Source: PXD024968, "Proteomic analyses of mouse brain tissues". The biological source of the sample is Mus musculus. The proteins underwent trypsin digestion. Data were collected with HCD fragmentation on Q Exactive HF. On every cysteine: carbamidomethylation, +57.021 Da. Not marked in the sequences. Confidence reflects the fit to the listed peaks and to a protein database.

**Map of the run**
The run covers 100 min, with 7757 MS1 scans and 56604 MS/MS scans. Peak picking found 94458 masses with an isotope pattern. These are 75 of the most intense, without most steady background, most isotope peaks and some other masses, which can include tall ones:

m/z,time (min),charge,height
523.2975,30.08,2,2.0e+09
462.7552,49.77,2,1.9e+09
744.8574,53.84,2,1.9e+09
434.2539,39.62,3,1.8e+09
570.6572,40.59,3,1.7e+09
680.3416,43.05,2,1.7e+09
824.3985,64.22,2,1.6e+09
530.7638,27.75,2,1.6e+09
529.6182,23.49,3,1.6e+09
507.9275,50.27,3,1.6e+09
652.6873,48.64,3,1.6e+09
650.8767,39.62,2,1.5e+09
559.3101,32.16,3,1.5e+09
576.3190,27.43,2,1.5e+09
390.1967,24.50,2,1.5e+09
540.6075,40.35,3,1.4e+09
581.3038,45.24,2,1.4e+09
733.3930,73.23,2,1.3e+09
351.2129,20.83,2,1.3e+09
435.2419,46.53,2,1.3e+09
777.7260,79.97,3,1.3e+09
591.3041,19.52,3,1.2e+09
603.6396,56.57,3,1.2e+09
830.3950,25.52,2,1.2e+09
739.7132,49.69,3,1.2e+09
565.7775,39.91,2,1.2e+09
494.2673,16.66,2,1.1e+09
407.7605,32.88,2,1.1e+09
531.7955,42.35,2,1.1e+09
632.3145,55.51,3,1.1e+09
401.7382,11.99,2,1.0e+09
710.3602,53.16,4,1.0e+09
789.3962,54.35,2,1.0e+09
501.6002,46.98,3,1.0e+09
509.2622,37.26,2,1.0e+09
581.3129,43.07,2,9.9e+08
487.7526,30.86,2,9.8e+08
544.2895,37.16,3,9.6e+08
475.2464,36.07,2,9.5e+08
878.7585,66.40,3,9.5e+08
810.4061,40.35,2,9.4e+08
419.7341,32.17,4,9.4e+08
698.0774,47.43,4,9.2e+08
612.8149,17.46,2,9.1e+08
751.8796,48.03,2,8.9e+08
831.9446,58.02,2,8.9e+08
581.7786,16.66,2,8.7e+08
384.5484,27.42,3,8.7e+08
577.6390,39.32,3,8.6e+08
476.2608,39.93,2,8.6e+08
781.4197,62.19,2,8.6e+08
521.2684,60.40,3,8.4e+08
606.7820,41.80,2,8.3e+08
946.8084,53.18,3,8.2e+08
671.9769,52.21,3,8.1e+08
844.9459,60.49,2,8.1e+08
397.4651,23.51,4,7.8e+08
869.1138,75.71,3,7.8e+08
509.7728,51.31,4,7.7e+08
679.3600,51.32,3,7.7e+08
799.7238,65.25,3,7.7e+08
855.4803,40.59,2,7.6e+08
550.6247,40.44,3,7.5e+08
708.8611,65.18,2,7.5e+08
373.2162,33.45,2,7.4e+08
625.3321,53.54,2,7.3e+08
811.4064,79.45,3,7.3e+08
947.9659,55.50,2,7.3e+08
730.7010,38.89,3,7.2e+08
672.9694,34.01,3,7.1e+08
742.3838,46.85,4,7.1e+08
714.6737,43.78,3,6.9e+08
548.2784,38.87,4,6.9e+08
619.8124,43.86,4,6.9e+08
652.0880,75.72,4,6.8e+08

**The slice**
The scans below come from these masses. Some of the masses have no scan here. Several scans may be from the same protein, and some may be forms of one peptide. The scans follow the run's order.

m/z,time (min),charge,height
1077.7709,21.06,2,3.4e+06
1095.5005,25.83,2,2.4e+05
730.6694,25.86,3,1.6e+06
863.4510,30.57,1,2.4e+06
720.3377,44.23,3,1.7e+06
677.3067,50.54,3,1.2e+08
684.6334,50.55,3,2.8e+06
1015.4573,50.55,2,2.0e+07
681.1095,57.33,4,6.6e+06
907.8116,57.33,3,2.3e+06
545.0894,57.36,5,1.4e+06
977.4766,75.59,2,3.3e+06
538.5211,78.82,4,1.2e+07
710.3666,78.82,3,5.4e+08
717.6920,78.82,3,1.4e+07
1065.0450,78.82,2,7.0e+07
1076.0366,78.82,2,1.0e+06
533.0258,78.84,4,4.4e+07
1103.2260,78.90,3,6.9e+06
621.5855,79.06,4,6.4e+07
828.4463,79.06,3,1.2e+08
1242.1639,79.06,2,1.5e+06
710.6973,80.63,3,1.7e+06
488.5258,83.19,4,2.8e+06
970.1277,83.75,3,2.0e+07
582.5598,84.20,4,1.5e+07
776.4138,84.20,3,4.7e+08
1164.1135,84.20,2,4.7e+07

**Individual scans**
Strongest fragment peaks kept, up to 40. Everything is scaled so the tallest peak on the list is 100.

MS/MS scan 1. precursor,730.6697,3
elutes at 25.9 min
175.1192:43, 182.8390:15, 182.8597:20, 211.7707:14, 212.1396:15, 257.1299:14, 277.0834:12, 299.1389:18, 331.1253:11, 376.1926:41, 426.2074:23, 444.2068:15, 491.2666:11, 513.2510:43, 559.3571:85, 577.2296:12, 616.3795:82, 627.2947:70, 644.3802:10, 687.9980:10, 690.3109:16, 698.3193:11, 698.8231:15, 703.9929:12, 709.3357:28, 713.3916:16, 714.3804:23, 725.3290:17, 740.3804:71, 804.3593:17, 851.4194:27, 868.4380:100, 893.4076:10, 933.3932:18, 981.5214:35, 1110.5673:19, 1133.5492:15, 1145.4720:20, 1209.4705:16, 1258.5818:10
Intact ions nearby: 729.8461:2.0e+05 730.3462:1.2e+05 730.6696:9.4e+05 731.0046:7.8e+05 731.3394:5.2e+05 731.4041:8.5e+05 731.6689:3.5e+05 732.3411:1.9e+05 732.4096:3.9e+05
Top hit: KM(+15.99)EGDLNEM(+15.99)EIQLNHSNR, probability 99%
Source protein: Myosin-1 (Myh1, Q5SX40) (or a close relative)
Peak assignments:
y(1): 175.1192
b(2)-CH4SO: 212.1396
y(4)^2: 257.1299
int(M(+15.99)E): 277.0834
y(3): 376.1926
y(7)-NH3^2: 426.2074
y(8)^2: 491.2666
y(4): 513.2510
b(5): 577.2296
y(5): 627.2947
b(6): 690.3109
prec-CH4SO^3: 709.3357
y(6): 740.3804
b(7): 804.3593
y(7)-NH3: 851.4194
y(7): 868.4380
y(15)^2: 893.4076
b(8): 933.3932
y(8): 981.5214
y(9): 1110.5673
b(10)-CH4SO: 1145.4720
b(10): 1209.4705

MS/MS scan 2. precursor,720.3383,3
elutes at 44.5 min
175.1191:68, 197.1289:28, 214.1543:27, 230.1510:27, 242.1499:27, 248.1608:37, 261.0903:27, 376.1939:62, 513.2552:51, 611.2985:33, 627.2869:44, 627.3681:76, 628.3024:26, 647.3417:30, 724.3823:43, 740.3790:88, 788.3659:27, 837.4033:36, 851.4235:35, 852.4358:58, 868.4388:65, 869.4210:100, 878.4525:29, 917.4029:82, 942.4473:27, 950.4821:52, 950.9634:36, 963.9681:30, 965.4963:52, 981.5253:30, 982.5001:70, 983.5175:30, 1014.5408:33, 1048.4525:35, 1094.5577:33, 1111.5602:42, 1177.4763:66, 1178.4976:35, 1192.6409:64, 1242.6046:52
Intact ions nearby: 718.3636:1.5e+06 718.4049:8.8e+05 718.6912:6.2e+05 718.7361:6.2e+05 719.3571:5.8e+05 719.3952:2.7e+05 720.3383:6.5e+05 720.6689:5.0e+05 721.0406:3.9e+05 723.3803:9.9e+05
Top hit: KMEGDLNEMEIQLNHSNR picked at isotope +1, probability 75%; KMEGDLNEMEIQ(+0.98)LNHSNR, probability 10%
Deamidation and a 13C precursor both add about 1 Da.
Source protein: Myosin-1 (Myh1, Q5SX40) (or a close relative)
Peak assignments under the best match:
y(1): 175.1191
y(3): 376.1939
y(4): 513.2552
y(5): 627.2869
y(6): 740.3790
b(7): 788.3659
y(7)-NH3: 851.4235
y(7): 868.4388
b(8): 917.4029
y(8): 981.5253
b(9): 1048.4525
b(10): 1177.4763

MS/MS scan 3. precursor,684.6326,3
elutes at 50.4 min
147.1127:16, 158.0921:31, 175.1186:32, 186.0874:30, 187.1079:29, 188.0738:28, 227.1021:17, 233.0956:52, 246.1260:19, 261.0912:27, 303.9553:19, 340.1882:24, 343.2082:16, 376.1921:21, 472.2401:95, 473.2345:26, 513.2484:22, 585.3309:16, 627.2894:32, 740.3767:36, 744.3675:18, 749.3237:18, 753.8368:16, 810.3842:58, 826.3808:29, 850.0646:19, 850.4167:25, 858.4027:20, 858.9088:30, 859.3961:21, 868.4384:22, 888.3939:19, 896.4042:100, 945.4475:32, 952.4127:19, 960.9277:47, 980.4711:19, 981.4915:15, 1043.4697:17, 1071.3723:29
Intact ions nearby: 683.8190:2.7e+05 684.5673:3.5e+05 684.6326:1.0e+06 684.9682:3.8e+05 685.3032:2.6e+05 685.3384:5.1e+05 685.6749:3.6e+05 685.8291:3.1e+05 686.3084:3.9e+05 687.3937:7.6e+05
Relative to scan 1, the neutral mass is about 138.11 Da lighter. Shared peaks include scan 1's y(1), y(3), y(4), y(5), y(6) and y(7). Moved by the same mass: scan 1's b(10) to 1071.3723 (b(9) here).
Top hit: MEGDLNEMEIQLNHSNR and a sodium ion in place of a proton (+21.982 Da), position not fixed by the fragments, probability 90%
Source protein: Myosin-1 (Myh1, Q5SX40) (or a close relative)
Peak assignments:
y(1)-NH3: 158.0921
y(1): 175.1186
a(2): 233.0956
b(2): 261.0912
y(3): 376.1921
y(4): 513.2484
y(5): 627.2894
y(6): 740.3767
y(12)^2: 753.8368
y(13)^2: 810.3842
y(7)-H2O: 850.4167
y(7): 868.4384
y(15)^2: 896.4042
y(16)-NH3^2: 952.4127
y(16)^2: 960.9277
b(9): 1071.3723

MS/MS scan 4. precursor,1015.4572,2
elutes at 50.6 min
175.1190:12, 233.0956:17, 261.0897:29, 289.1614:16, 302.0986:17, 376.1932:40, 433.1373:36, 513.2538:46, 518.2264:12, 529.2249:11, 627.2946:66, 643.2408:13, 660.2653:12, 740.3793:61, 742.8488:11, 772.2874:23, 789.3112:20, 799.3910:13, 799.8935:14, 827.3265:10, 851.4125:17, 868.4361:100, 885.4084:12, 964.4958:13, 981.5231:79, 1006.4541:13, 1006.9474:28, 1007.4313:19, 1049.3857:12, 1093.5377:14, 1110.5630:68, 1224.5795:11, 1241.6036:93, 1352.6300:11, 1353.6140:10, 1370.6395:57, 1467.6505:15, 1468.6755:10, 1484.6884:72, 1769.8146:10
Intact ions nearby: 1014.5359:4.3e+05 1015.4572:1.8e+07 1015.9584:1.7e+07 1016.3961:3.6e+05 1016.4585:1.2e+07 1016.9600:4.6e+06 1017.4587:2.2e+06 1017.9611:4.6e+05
Against scan 3, this peptide measures about 21.98 Da lighter. Recurring here: that scan's b(2), y(1), y(3), y(4), y(5), y(6) and y(7). Moved by the same mass, divided by the ion's charge: that scan's b(9) to 1049.3857, y(12)^2 to 742.8488, y(13)^2 to 799.3910, y(15)^2 to 885.4084.
Top hit: MEGDLNEMEIQLNHSNR, probability 99%
Source protein: Myosin-1 (Myh1, Q5SX40) (or a close relative)
Peak assignments:
y(1): 175.1190
a(2): 233.0956
b(2): 261.0897
y(2): 289.1614
int(EGD): 302.0986
y(3): 376.1932
b(4): 433.1373
y(4): 513.2538
y(5): 627.2946
b(6)-NH3: 643.2408
b(6): 660.2653
y(6): 740.3793
y(12)^2: 742.8488
b(7)-NH3: 772.2874
b(7): 789.3112
y(13)^2: 799.3910
y(13)^2 M+1: 799.8935
y(7)-NH3: 851.4125
y(7): 868.4361
y(15)^2: 885.4084
y(8)-NH3: 964.4958
y(8): 981.5231
prec-H2O^2: 1006.4541
prec-NH3^2: 1006.9474
b(9): 1049.3857
y(9)-NH3: 1093.5377
y(9): 1110.5630
y(10)-NH3: 1224.5795
y(10): 1241.6036
y(11)-H2O: 1352.6300
y(11)-NH3: 1353.6140
y(11): 1370.6395
y(12)-NH3: 1467.6505
y(12): 1484.6884
y(15): 1769.8146

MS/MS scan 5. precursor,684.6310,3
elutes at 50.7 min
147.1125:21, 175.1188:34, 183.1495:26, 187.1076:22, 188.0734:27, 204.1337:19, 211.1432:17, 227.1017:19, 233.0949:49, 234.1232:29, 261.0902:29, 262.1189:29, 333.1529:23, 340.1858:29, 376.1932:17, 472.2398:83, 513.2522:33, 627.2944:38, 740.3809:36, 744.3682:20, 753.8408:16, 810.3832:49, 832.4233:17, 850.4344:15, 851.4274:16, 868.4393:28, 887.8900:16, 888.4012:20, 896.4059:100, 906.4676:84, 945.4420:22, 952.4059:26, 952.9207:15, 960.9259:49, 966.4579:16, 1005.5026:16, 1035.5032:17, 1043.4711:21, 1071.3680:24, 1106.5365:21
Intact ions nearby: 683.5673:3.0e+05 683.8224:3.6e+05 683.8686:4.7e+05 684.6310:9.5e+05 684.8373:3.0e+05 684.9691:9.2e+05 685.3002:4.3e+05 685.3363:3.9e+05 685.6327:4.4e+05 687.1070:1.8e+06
Same precursor as scan 3 and at about the same time. Recurring here: that scan's y(4), y(5), y(6), y(7), y(12)^2, y(13)^2, y(15)^2 and y(16)^2.
Top hit: MEGDLNEMEIQLNHSNR and a sodium ion in place of a proton (+21.982 Da), position not fixed by the fragments, probability 90%
Source protein: Myosin-1 (Myh1, Q5SX40) (or a close relative)
Peak assignments:
y(1): 175.1188
a(2): 233.0949
b(2): 261.0902
y(3): 376.1932
y(4): 513.2522
y(5): 627.2944
y(6): 740.3809
y(12)^2: 753.8408
y(13)^2: 810.3832
y(7)-H2O: 850.4344
y(7): 868.4393
y(15)-NH3^2: 887.8900
y(15)^2: 896.4059
y(16)-NH3^2: 952.4059
y(16)^2: 960.9259
b(9): 1071.3680

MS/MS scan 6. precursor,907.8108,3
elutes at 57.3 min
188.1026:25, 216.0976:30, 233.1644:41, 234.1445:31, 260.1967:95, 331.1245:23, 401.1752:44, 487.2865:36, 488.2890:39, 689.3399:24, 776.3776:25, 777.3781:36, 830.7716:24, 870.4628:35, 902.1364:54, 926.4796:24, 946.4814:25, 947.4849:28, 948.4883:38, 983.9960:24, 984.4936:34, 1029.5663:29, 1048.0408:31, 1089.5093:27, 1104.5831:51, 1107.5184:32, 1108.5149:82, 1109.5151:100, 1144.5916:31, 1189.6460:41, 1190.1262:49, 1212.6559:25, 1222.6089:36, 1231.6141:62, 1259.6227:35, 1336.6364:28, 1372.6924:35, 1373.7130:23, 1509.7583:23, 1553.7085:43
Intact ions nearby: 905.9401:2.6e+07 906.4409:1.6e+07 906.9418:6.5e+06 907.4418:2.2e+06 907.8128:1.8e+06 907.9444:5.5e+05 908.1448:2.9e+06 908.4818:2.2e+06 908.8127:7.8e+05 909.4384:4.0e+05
Top hit: NTQGILKDTQLHLDDALRGQEDLK, probability 99%
Source protein: Myosin-1 (Myh1, Q5SX40) (or a close relative)
Peak assignments:
a(2): 188.1026
b(2): 216.0976
y(2): 260.1967
b(4): 401.1752
y(6): 689.3399
b(8): 870.4628
prec-NH3^3: 902.1364
y(16)^2: 926.4796
y(17)^2: 983.9960
y(17)^2 M+1: 984.4936
y(9): 1029.5663
y(18)^2: 1048.0408
y(19)^2: 1104.5831
y(10): 1144.5916
y(21)^2: 1189.6460
b(11): 1212.6559
b(22)-H2O^2: 1222.6089
b(22)^2: 1231.6141
y(11): 1259.6227
y(12): 1372.6924
y(13): 1509.7583

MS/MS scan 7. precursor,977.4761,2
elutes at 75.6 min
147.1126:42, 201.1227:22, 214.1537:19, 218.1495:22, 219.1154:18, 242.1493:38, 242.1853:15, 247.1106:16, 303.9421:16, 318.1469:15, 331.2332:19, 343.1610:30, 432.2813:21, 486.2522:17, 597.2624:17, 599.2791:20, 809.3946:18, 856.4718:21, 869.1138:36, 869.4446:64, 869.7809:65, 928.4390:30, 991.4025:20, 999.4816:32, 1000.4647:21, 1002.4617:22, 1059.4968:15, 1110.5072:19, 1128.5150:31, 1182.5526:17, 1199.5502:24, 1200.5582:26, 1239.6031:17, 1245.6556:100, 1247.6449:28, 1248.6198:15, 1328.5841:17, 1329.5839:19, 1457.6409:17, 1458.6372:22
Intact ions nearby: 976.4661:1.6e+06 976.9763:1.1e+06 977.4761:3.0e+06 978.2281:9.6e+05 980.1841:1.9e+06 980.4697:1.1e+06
Top hit: LQAALEEAEASLEHEEGK, probability 50%; IQAALEEAEASLEHEEGK, probability 50%
The sequence fits with Ile and with Leu.
Source protein: Myosin-1 (Myh1, Q5SX40) (or a close relative)
Peak assignments under the best match:
y(1): 147.1126
a(2): 214.1537
b(2): 242.1493
y(5): 599.2791
b(8)-NH3: 809.3946
y(8): 928.4390
y(9): 999.4816
y(10)-H2O: 1110.5072
y(10): 1128.5150
y(11): 1199.5502
y(11) M+1: 1200.5582
y(12): 1328.5841
y(12) M+1: 1329.5839
y(13): 1457.6409
y(13) M+1: 1458.6372

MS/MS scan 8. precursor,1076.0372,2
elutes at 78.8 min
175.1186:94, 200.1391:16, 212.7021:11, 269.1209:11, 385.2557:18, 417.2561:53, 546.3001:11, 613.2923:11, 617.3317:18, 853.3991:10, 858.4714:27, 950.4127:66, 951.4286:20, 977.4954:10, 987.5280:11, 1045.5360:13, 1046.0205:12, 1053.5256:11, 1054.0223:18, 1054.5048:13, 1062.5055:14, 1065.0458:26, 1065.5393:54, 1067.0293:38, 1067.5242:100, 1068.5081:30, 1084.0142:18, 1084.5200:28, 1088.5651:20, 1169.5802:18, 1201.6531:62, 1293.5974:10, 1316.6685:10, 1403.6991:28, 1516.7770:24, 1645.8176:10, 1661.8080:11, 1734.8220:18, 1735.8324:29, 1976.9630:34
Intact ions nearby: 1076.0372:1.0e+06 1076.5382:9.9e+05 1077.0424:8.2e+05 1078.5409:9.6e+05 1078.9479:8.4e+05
Top hit: NLQQEISDLTEQIAEGGKR and a sodium ion in place of a proton (+21.982 Da), position not fixed by the fragments, probability 90%
Source protein: Myosin-1 (Myh1, Q5SX40) (or a close relative)
Peak assignments:
y(1): 175.1186
a(2): 200.1391
y(4): 417.2561
y(5): 546.3001
y(6): 617.3317
y(8): 858.4714
b(8): 950.4127
y(9): 987.5280
prec-H2O^2: 1067.0293
prec-NH3^2: 1067.5242
y(10): 1088.5651
y(11): 1201.6531
b(11): 1293.5974
y(12): 1316.6685
y(13): 1403.6991
y(14): 1516.7770
b(15): 1734.8220
b(15) M+1: 1735.8324
b(18): 1976.9630

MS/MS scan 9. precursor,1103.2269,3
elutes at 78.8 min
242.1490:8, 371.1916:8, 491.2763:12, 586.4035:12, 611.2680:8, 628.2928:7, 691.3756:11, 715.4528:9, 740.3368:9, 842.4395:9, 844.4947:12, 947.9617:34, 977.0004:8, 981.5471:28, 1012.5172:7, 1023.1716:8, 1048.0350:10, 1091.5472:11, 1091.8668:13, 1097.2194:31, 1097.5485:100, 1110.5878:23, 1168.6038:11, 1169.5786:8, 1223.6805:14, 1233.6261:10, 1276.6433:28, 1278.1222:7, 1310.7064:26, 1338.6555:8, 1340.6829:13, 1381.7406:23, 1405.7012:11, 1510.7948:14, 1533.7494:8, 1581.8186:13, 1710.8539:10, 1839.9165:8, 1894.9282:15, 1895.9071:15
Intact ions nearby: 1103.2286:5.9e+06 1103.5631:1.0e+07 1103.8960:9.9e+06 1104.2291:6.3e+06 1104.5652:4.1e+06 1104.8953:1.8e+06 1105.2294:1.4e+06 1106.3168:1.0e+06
Top hit: QIEQEKSELQAALEEAEASLEHEEGKILR, probability 99%
Source protein: Myosin-1 (Myh1, Q5SX40)
Peak assignments:
b(2): 242.1490
b(3): 371.1916
y(8)^2: 491.2763
y(5): 586.4035
b(5)-NH3: 611.2680
b(5): 628.2928
y(12)^2: 691.3756
y(6): 715.4528
y(7): 844.4947
y(17)^2: 977.0004
y(8): 981.5471
y(18)^2: 1012.5172
y(19)^2: 1048.0350
prec-H2O^3: 1097.2194
prec-NH3^3: 1097.5485
y(9): 1110.5878
y(21)^2: 1168.6038
y(10): 1223.6805
y(23)^2: 1276.6433
y(11): 1310.7064
b(12)-NH3: 1338.6555
y(24)^2: 1340.6829
y(12): 1381.7406
y(13): 1510.7948
y(27)^2: 1533.7494
y(14): 1581.8186
y(15): 1710.8539
y(16): 1839.9165

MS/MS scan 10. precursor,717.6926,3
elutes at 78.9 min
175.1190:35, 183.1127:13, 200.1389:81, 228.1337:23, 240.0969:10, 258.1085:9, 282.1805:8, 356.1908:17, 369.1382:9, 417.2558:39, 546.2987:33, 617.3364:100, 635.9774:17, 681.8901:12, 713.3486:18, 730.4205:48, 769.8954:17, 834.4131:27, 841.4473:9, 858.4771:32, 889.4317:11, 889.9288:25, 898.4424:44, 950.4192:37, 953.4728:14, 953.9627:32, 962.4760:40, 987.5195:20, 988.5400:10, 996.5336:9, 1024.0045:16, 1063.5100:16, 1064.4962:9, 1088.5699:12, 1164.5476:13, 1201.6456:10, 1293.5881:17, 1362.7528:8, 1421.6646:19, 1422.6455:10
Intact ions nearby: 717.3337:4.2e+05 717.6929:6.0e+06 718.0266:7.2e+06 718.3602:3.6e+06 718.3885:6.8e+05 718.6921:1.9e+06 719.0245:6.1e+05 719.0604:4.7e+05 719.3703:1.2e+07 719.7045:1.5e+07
The same neutral mass as scan 8, at another charge and at about the same time. A modification may sit on another residue here, which would move the fragments between the two sites. The peaks in common include that scan's y(1), y(4), y(5), y(6), y(8), y(9), y(10) and y(11).
Top hit: NLQQEISDLTEQIAEGGKR, carrying a sodium ion in place of a proton (+21.982 Da) at an undetermined site, probability 90%
Source protein: Myosin-1 (Myh1, Q5SX40) (or a close relative)
Peak assignments:
y(1): 175.1190
a(2): 200.1389
b(2): 228.1337
int(QE-H2O): 240.0969
int(QE): 258.1085
b(3): 356.1908
y(4): 417.2558
y(5): 546.2987
y(6): 617.3364
y(13)^2: 713.3486
y(7): 730.4205
y(14)^2: 769.8954
y(15)^2: 834.4131
y(8)-NH3: 841.4473
y(8): 858.4771
y(16)-H2O^2: 889.4317
y(16)-NH3^2: 889.9288
y(16)^2: 898.4424
b(8): 950.4192
y(17)-H2O^2: 953.4728
y(17)-NH3^2: 953.9627
y(17)^2: 962.4760
y(9): 987.5195
b(9): 1063.5100
y(10): 1088.5699
b(10): 1164.5476
y(11): 1201.6456
b(11): 1293.5881

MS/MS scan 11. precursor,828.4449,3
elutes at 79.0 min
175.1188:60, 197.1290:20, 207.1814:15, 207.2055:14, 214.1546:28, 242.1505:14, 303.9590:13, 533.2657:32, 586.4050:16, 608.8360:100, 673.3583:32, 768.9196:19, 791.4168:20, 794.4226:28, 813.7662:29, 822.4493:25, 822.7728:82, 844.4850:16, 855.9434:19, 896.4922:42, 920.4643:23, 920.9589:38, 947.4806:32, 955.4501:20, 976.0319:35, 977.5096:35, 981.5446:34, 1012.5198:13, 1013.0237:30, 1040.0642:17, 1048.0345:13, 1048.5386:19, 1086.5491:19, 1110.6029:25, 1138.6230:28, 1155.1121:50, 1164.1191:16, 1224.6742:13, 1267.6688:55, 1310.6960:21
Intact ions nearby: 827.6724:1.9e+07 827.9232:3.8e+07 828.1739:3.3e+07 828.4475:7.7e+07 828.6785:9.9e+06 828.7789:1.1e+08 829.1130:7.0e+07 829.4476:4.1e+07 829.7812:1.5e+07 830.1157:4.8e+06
Top hit: RANLLQAEIEELRATLEQTER, probability 90%
Source protein: Myosin-1 (Myh1, Q5SX40) (or a close relative)
Peak assignments:
y(1): 175.1188
int(LQ-CO): 214.1546
int(LQ): 242.1505
y(4): 533.2657
y(10)^2: 608.8360
y(11)^2: 673.3583
b(13)^2: 768.9196
y(13)^2: 794.4226
prec-H2O^3: 822.4493
prec-NH3^3: 822.7728
b(8): 896.4922
y(8): 947.4806
b(17)^2: 976.0319
b(18)^2: 1040.0642
y(9)-NH3: 1086.5491
b(10): 1138.6230
b(20)^2: 1155.1121
y(20)^2: 1164.1191
b(11): 1267.6688

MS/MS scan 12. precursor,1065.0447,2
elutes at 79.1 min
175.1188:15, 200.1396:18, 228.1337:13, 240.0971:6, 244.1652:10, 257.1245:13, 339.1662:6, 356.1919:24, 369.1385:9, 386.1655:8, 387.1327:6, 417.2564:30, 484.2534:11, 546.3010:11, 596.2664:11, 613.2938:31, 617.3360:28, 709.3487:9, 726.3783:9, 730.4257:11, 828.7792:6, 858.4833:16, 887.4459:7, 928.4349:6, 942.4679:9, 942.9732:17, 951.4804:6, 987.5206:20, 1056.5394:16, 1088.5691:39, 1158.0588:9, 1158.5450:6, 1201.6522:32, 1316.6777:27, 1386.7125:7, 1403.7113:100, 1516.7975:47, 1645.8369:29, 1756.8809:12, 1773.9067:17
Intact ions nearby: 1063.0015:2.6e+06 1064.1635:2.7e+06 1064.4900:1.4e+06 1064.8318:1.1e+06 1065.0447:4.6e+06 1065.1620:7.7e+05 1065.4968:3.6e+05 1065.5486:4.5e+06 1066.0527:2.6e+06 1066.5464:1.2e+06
Compared with scan 10, this peptide measures about 21.98 Da lighter. Recurring here: that scan's y(4), y(5), y(6), y(7), y(8), y(9), y(10) and y(11). Shifted by that mass, divided by the ion's charge: that scan's b(8) to 928.4349, y(16)^2 to 887.4459, y(17)^2 to 951.4804.
Top hit: NLQQEISDLTEQIAEGGKR, probability 99%
Source protein: Myosin-1 (Myh1, Q5SX40) (or a close relative)
Peak assignments:
y(1): 175.1188
a(2): 200.1396
b(2): 228.1337
int(QQ): 257.1245
b(3)-NH3: 339.1662
b(3): 356.1919
int(QQE): 386.1655
y(4): 417.2564
b(4): 484.2534
y(5): 546.3010
b(5)-NH3: 596.2664
b(5): 613.2938
y(6): 617.3360
b(6)-NH3: 709.3487
b(6): 726.3783
y(7): 730.4257
y(8): 858.4833
y(16)^2: 887.4459
b(8): 928.4349
y(17)-H2O^2: 942.4679
y(17)-NH3^2: 942.9732
y(17)^2: 951.4804
y(9): 987.5206
prec-NH3^2: 1056.5394
y(10): 1088.5691
y(11): 1201.6522
y(12): 1316.6777
y(13): 1403.7113
y(14): 1516.7975
y(15): 1645.8369
y(16)-NH3: 1756.8809
y(16): 1773.9067

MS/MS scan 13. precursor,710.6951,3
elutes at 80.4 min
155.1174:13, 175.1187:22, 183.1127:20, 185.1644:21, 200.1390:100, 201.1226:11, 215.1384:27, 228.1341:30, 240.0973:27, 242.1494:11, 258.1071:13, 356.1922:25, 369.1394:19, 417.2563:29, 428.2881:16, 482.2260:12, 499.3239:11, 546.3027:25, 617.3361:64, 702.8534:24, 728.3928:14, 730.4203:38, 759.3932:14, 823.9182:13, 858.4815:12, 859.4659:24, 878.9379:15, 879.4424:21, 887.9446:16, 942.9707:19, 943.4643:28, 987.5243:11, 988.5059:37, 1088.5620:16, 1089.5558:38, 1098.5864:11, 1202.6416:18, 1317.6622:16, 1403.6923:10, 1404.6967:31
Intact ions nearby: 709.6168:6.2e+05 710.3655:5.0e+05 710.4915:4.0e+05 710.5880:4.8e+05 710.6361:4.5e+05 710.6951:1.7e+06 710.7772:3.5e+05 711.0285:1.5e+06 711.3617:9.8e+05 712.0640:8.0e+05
Compared with scan 12, the neutral mass is about 0.99 Da heavier. Recurring here: scan 12's b(2), b(3), y(1), y(4), y(5), y(6) and y(7). Shifted by that mass: scan 12's y(8) to 859.4659, y(9) to 988.5059, y(10) to 1089.5558, y(11) to 1202.6416, y(12) to 1317.6622.
Top hit: NLQQEISDLTEQ(+0.98)IAEGGKR, probability 90%
Source protein: Myosin-1 (Myh1, Q5SX40) (or a close relative)
Peak assignments:
y(1): 175.1187
int(IS-H2O): 183.1127
a(2): 200.1390
int(IS): 201.1226
int(LT): 215.1384
b(2): 228.1341
int(QE-H2O): 240.0973
int(LQ): 242.1494
int(QE): 258.1071
b(3): 356.1922
y(4): 417.2563
y(5): 546.3027
y(6): 617.3361
y(13)^2: 702.8534
y(7): 730.4203
y(14)^2: 759.3932
y(15)^2: 823.9182
y(8): 859.4659
y(16)-H2O^2: 878.9379
y(16)-H2O^2 M+1: 879.4424
y(16)^2: 887.9446
y(17)-H2O^2: 942.9707
y(17)-NH3^2: 943.4643
y(9): 988.5059
y(10): 1089.5558
y(11): 1202.6416
y(12): 1317.6622
y(13): 1404.6967

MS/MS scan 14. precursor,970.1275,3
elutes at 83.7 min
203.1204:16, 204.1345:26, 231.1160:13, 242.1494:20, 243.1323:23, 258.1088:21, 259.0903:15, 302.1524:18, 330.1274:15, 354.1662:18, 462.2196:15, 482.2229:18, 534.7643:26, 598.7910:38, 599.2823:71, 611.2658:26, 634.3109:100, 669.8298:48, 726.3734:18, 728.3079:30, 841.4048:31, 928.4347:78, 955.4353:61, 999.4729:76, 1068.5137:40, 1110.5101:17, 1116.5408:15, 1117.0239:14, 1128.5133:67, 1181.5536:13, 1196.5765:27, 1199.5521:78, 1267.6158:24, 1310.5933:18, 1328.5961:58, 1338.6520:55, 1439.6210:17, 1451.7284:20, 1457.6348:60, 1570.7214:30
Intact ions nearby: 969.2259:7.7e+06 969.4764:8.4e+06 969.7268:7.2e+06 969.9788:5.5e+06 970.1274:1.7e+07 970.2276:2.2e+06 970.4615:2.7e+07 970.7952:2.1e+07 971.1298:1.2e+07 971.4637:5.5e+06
Top hit: (-17.03)-QIEQEKSELQAALEEAEASLEHEEGK, probability 99%
Source protein: Myosin-1 (Myh1, Q5SX40)
Peak assignments:
y(2): 204.1345
int(LQ): 242.1494
int(IE): 243.1323
int(EQ): 258.1088
int(EE): 259.0903
int(EEA): 330.1274
b(3): 354.1662
y(4): 462.2196
b(4): 482.2229
b(9)^2: 534.7643
b(10)^2: 598.7910
y(5): 599.2823
b(5): 611.2658
b(11)^2: 634.3109
b(12)^2: 669.8298
b(13)^2: 726.3734
y(7): 841.4048
y(8): 928.4347
b(8): 955.4353
y(9): 999.4729
b(9): 1068.5137
y(10)-H2O: 1110.5101
y(10): 1128.5133
b(10): 1196.5765
y(11): 1199.5521
b(11): 1267.6158
y(12)-H2O: 1310.5933
y(12): 1328.5961
b(12): 1338.6520
y(13)-H2O: 1439.6210
b(13): 1451.7284
y(13): 1457.6348
y(14): 1570.7214

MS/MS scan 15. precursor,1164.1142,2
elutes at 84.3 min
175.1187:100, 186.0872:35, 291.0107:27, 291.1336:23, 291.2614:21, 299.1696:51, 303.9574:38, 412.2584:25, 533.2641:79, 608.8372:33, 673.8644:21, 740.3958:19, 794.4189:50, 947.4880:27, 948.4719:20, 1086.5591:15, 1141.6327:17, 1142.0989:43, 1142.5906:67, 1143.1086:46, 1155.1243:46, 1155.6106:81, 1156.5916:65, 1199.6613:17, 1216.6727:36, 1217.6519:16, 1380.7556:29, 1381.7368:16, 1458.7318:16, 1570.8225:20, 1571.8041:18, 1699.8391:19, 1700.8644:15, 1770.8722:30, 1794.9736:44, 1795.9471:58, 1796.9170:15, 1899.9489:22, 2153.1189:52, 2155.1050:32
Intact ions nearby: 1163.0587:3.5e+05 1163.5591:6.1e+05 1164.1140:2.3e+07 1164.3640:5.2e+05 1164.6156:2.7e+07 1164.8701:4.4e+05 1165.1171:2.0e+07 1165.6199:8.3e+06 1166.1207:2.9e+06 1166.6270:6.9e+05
Against scan 11, the neutral mass is about 156.10 Da lighter. Recurring here: scan 11's y(1), y(4), y(8), y(10)^2 and y(13)^2. Moved by the same mass: scan 11's b(8) to 740.3958 (b(7) here).
Top hit: ANLLQAEIEELRATLEQTER, probability 90%
Source protein: Myosin-1 (Myh1, Q5SX40) (or a close relative)
Peak assignments:
y(1): 175.1187
b(2): 186.0872
b(3): 299.1696
b(4): 412.2584
y(4): 533.2641
y(10)^2: 608.8372
b(7): 740.3958
y(13)^2: 794.4189
y(8): 947.4880
y(9)-NH3: 1086.5591
prec-H2O^2: 1155.1243
prec-NH3^2: 1155.6106
y(10)-NH3: 1199.6613
y(10): 1216.6727
b(12): 1380.7556
y(13)-NH3: 1570.8225
y(14)-NH3: 1699.8391
y(15)-NH3: 1770.8722
b(16): 1794.9736
b(19): 2153.1189

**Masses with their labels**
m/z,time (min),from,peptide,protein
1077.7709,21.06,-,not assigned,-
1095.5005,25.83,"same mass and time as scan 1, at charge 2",KM(+15.99)EGDLNEM(+15.99)EIQLNHSNR,Myh1 (or a close relative)
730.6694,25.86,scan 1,KM(+15.99)EGDLNEM(+15.99)EIQLNHSNR,Myh1 (or a close relative)
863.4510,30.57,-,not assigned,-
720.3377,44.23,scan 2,KMEGDLNEMEIQLNHSNR picked at isotope +1 (uncertain),Myh1 (or a close relative)
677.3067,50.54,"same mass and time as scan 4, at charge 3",MEGDLNEMEIQLNHSNR,Myh1 (or a close relative)
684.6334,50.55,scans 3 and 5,MEGDLNEMEIQLNHSNR + a sodium ion in place of a proton (+21.982 Da) (site open),Myh1 (or a close relative)
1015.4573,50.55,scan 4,MEGDLNEMEIQLNHSNR,Myh1 (or a close relative)
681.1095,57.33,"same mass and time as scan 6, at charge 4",NTQGILKDTQLHLDDALRGQEDLK,Myh1 (or a close relative)
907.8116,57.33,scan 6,NTQGILKDTQLHLDDALRGQEDLK,Myh1 (or a close relative)
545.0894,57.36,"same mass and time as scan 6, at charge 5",NTQGILKDTQLHLDDALRGQEDLK,Myh1 (or a close relative)
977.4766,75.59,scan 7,LQAALEEAEASLEHEEGK (I or L uncertain),Myh1 (or a close relative)
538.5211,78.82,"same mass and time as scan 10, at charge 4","NLQQEISDLTEQIAEGGKR plus a sodium ion in place of a proton (+21.982 Da), site not determined",Myh1 (or a close relative)
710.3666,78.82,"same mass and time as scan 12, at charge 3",NLQQEISDLTEQIAEGGKR,Myh1 (or a close relative)
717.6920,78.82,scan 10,NLQQEISDLTEQIAEGGKR + a sodium ion in place of a proton (+21.982 Da) (site open),Myh1 (or a close relative)
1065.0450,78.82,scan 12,NLQQEISDLTEQIAEGGKR,Myh1 (or a close relative)
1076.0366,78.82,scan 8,NLQQEISDLTEQIAEGGKR with a sodium ion in place of a proton (+21.982 Da); the site is not settled,Myh1 (or a close relative)
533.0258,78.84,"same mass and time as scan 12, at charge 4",NLQQEISDLTEQIAEGGKR,Myh1 (or a close relative)
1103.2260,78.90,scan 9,QIEQEKSELQAALEEAEASLEHEEGKILR,Myh1
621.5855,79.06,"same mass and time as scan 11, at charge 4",RANLLQAEIEELRATLEQTER,Myh1 (or a close relative)
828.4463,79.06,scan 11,RANLLQAEIEELRATLEQTER,Myh1 (or a close relative)
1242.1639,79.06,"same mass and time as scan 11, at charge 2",RANLLQAEIEELRATLEQTER,Myh1 (or a close relative)
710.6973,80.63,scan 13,NLQQEISDLTEQ(+0.98)IAEGGKR,Myh1 (or a close relative)
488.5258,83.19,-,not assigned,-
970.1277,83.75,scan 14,(-17.03)-QIEQEKSELQAALEEAEASLEHEEGK,Myh1
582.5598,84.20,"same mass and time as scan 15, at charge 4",ANLLQAEIEELRATLEQTER,Myh1 (or a close relative)
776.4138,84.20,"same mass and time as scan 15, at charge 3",ANLLQAEIEELRATLEQTER,Myh1 (or a close relative)
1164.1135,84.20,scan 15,ANLLQAEIEELRATLEQTER,Myh1 (or a close relative)

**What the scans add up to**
- Scans 1, 2, 3, 4, 5, 6, 7, 8, 9, 10, 11, 12, 13, 14 and 15: 9 peptides of Myosin-1 (Myh1, Q5SX40). These scans cover residues 1511-1529, 1539-1567, 1624-1641, 1652-1675 and 1684-1704 of its 1942 residues. 7 of the peptides could also come from a close relative.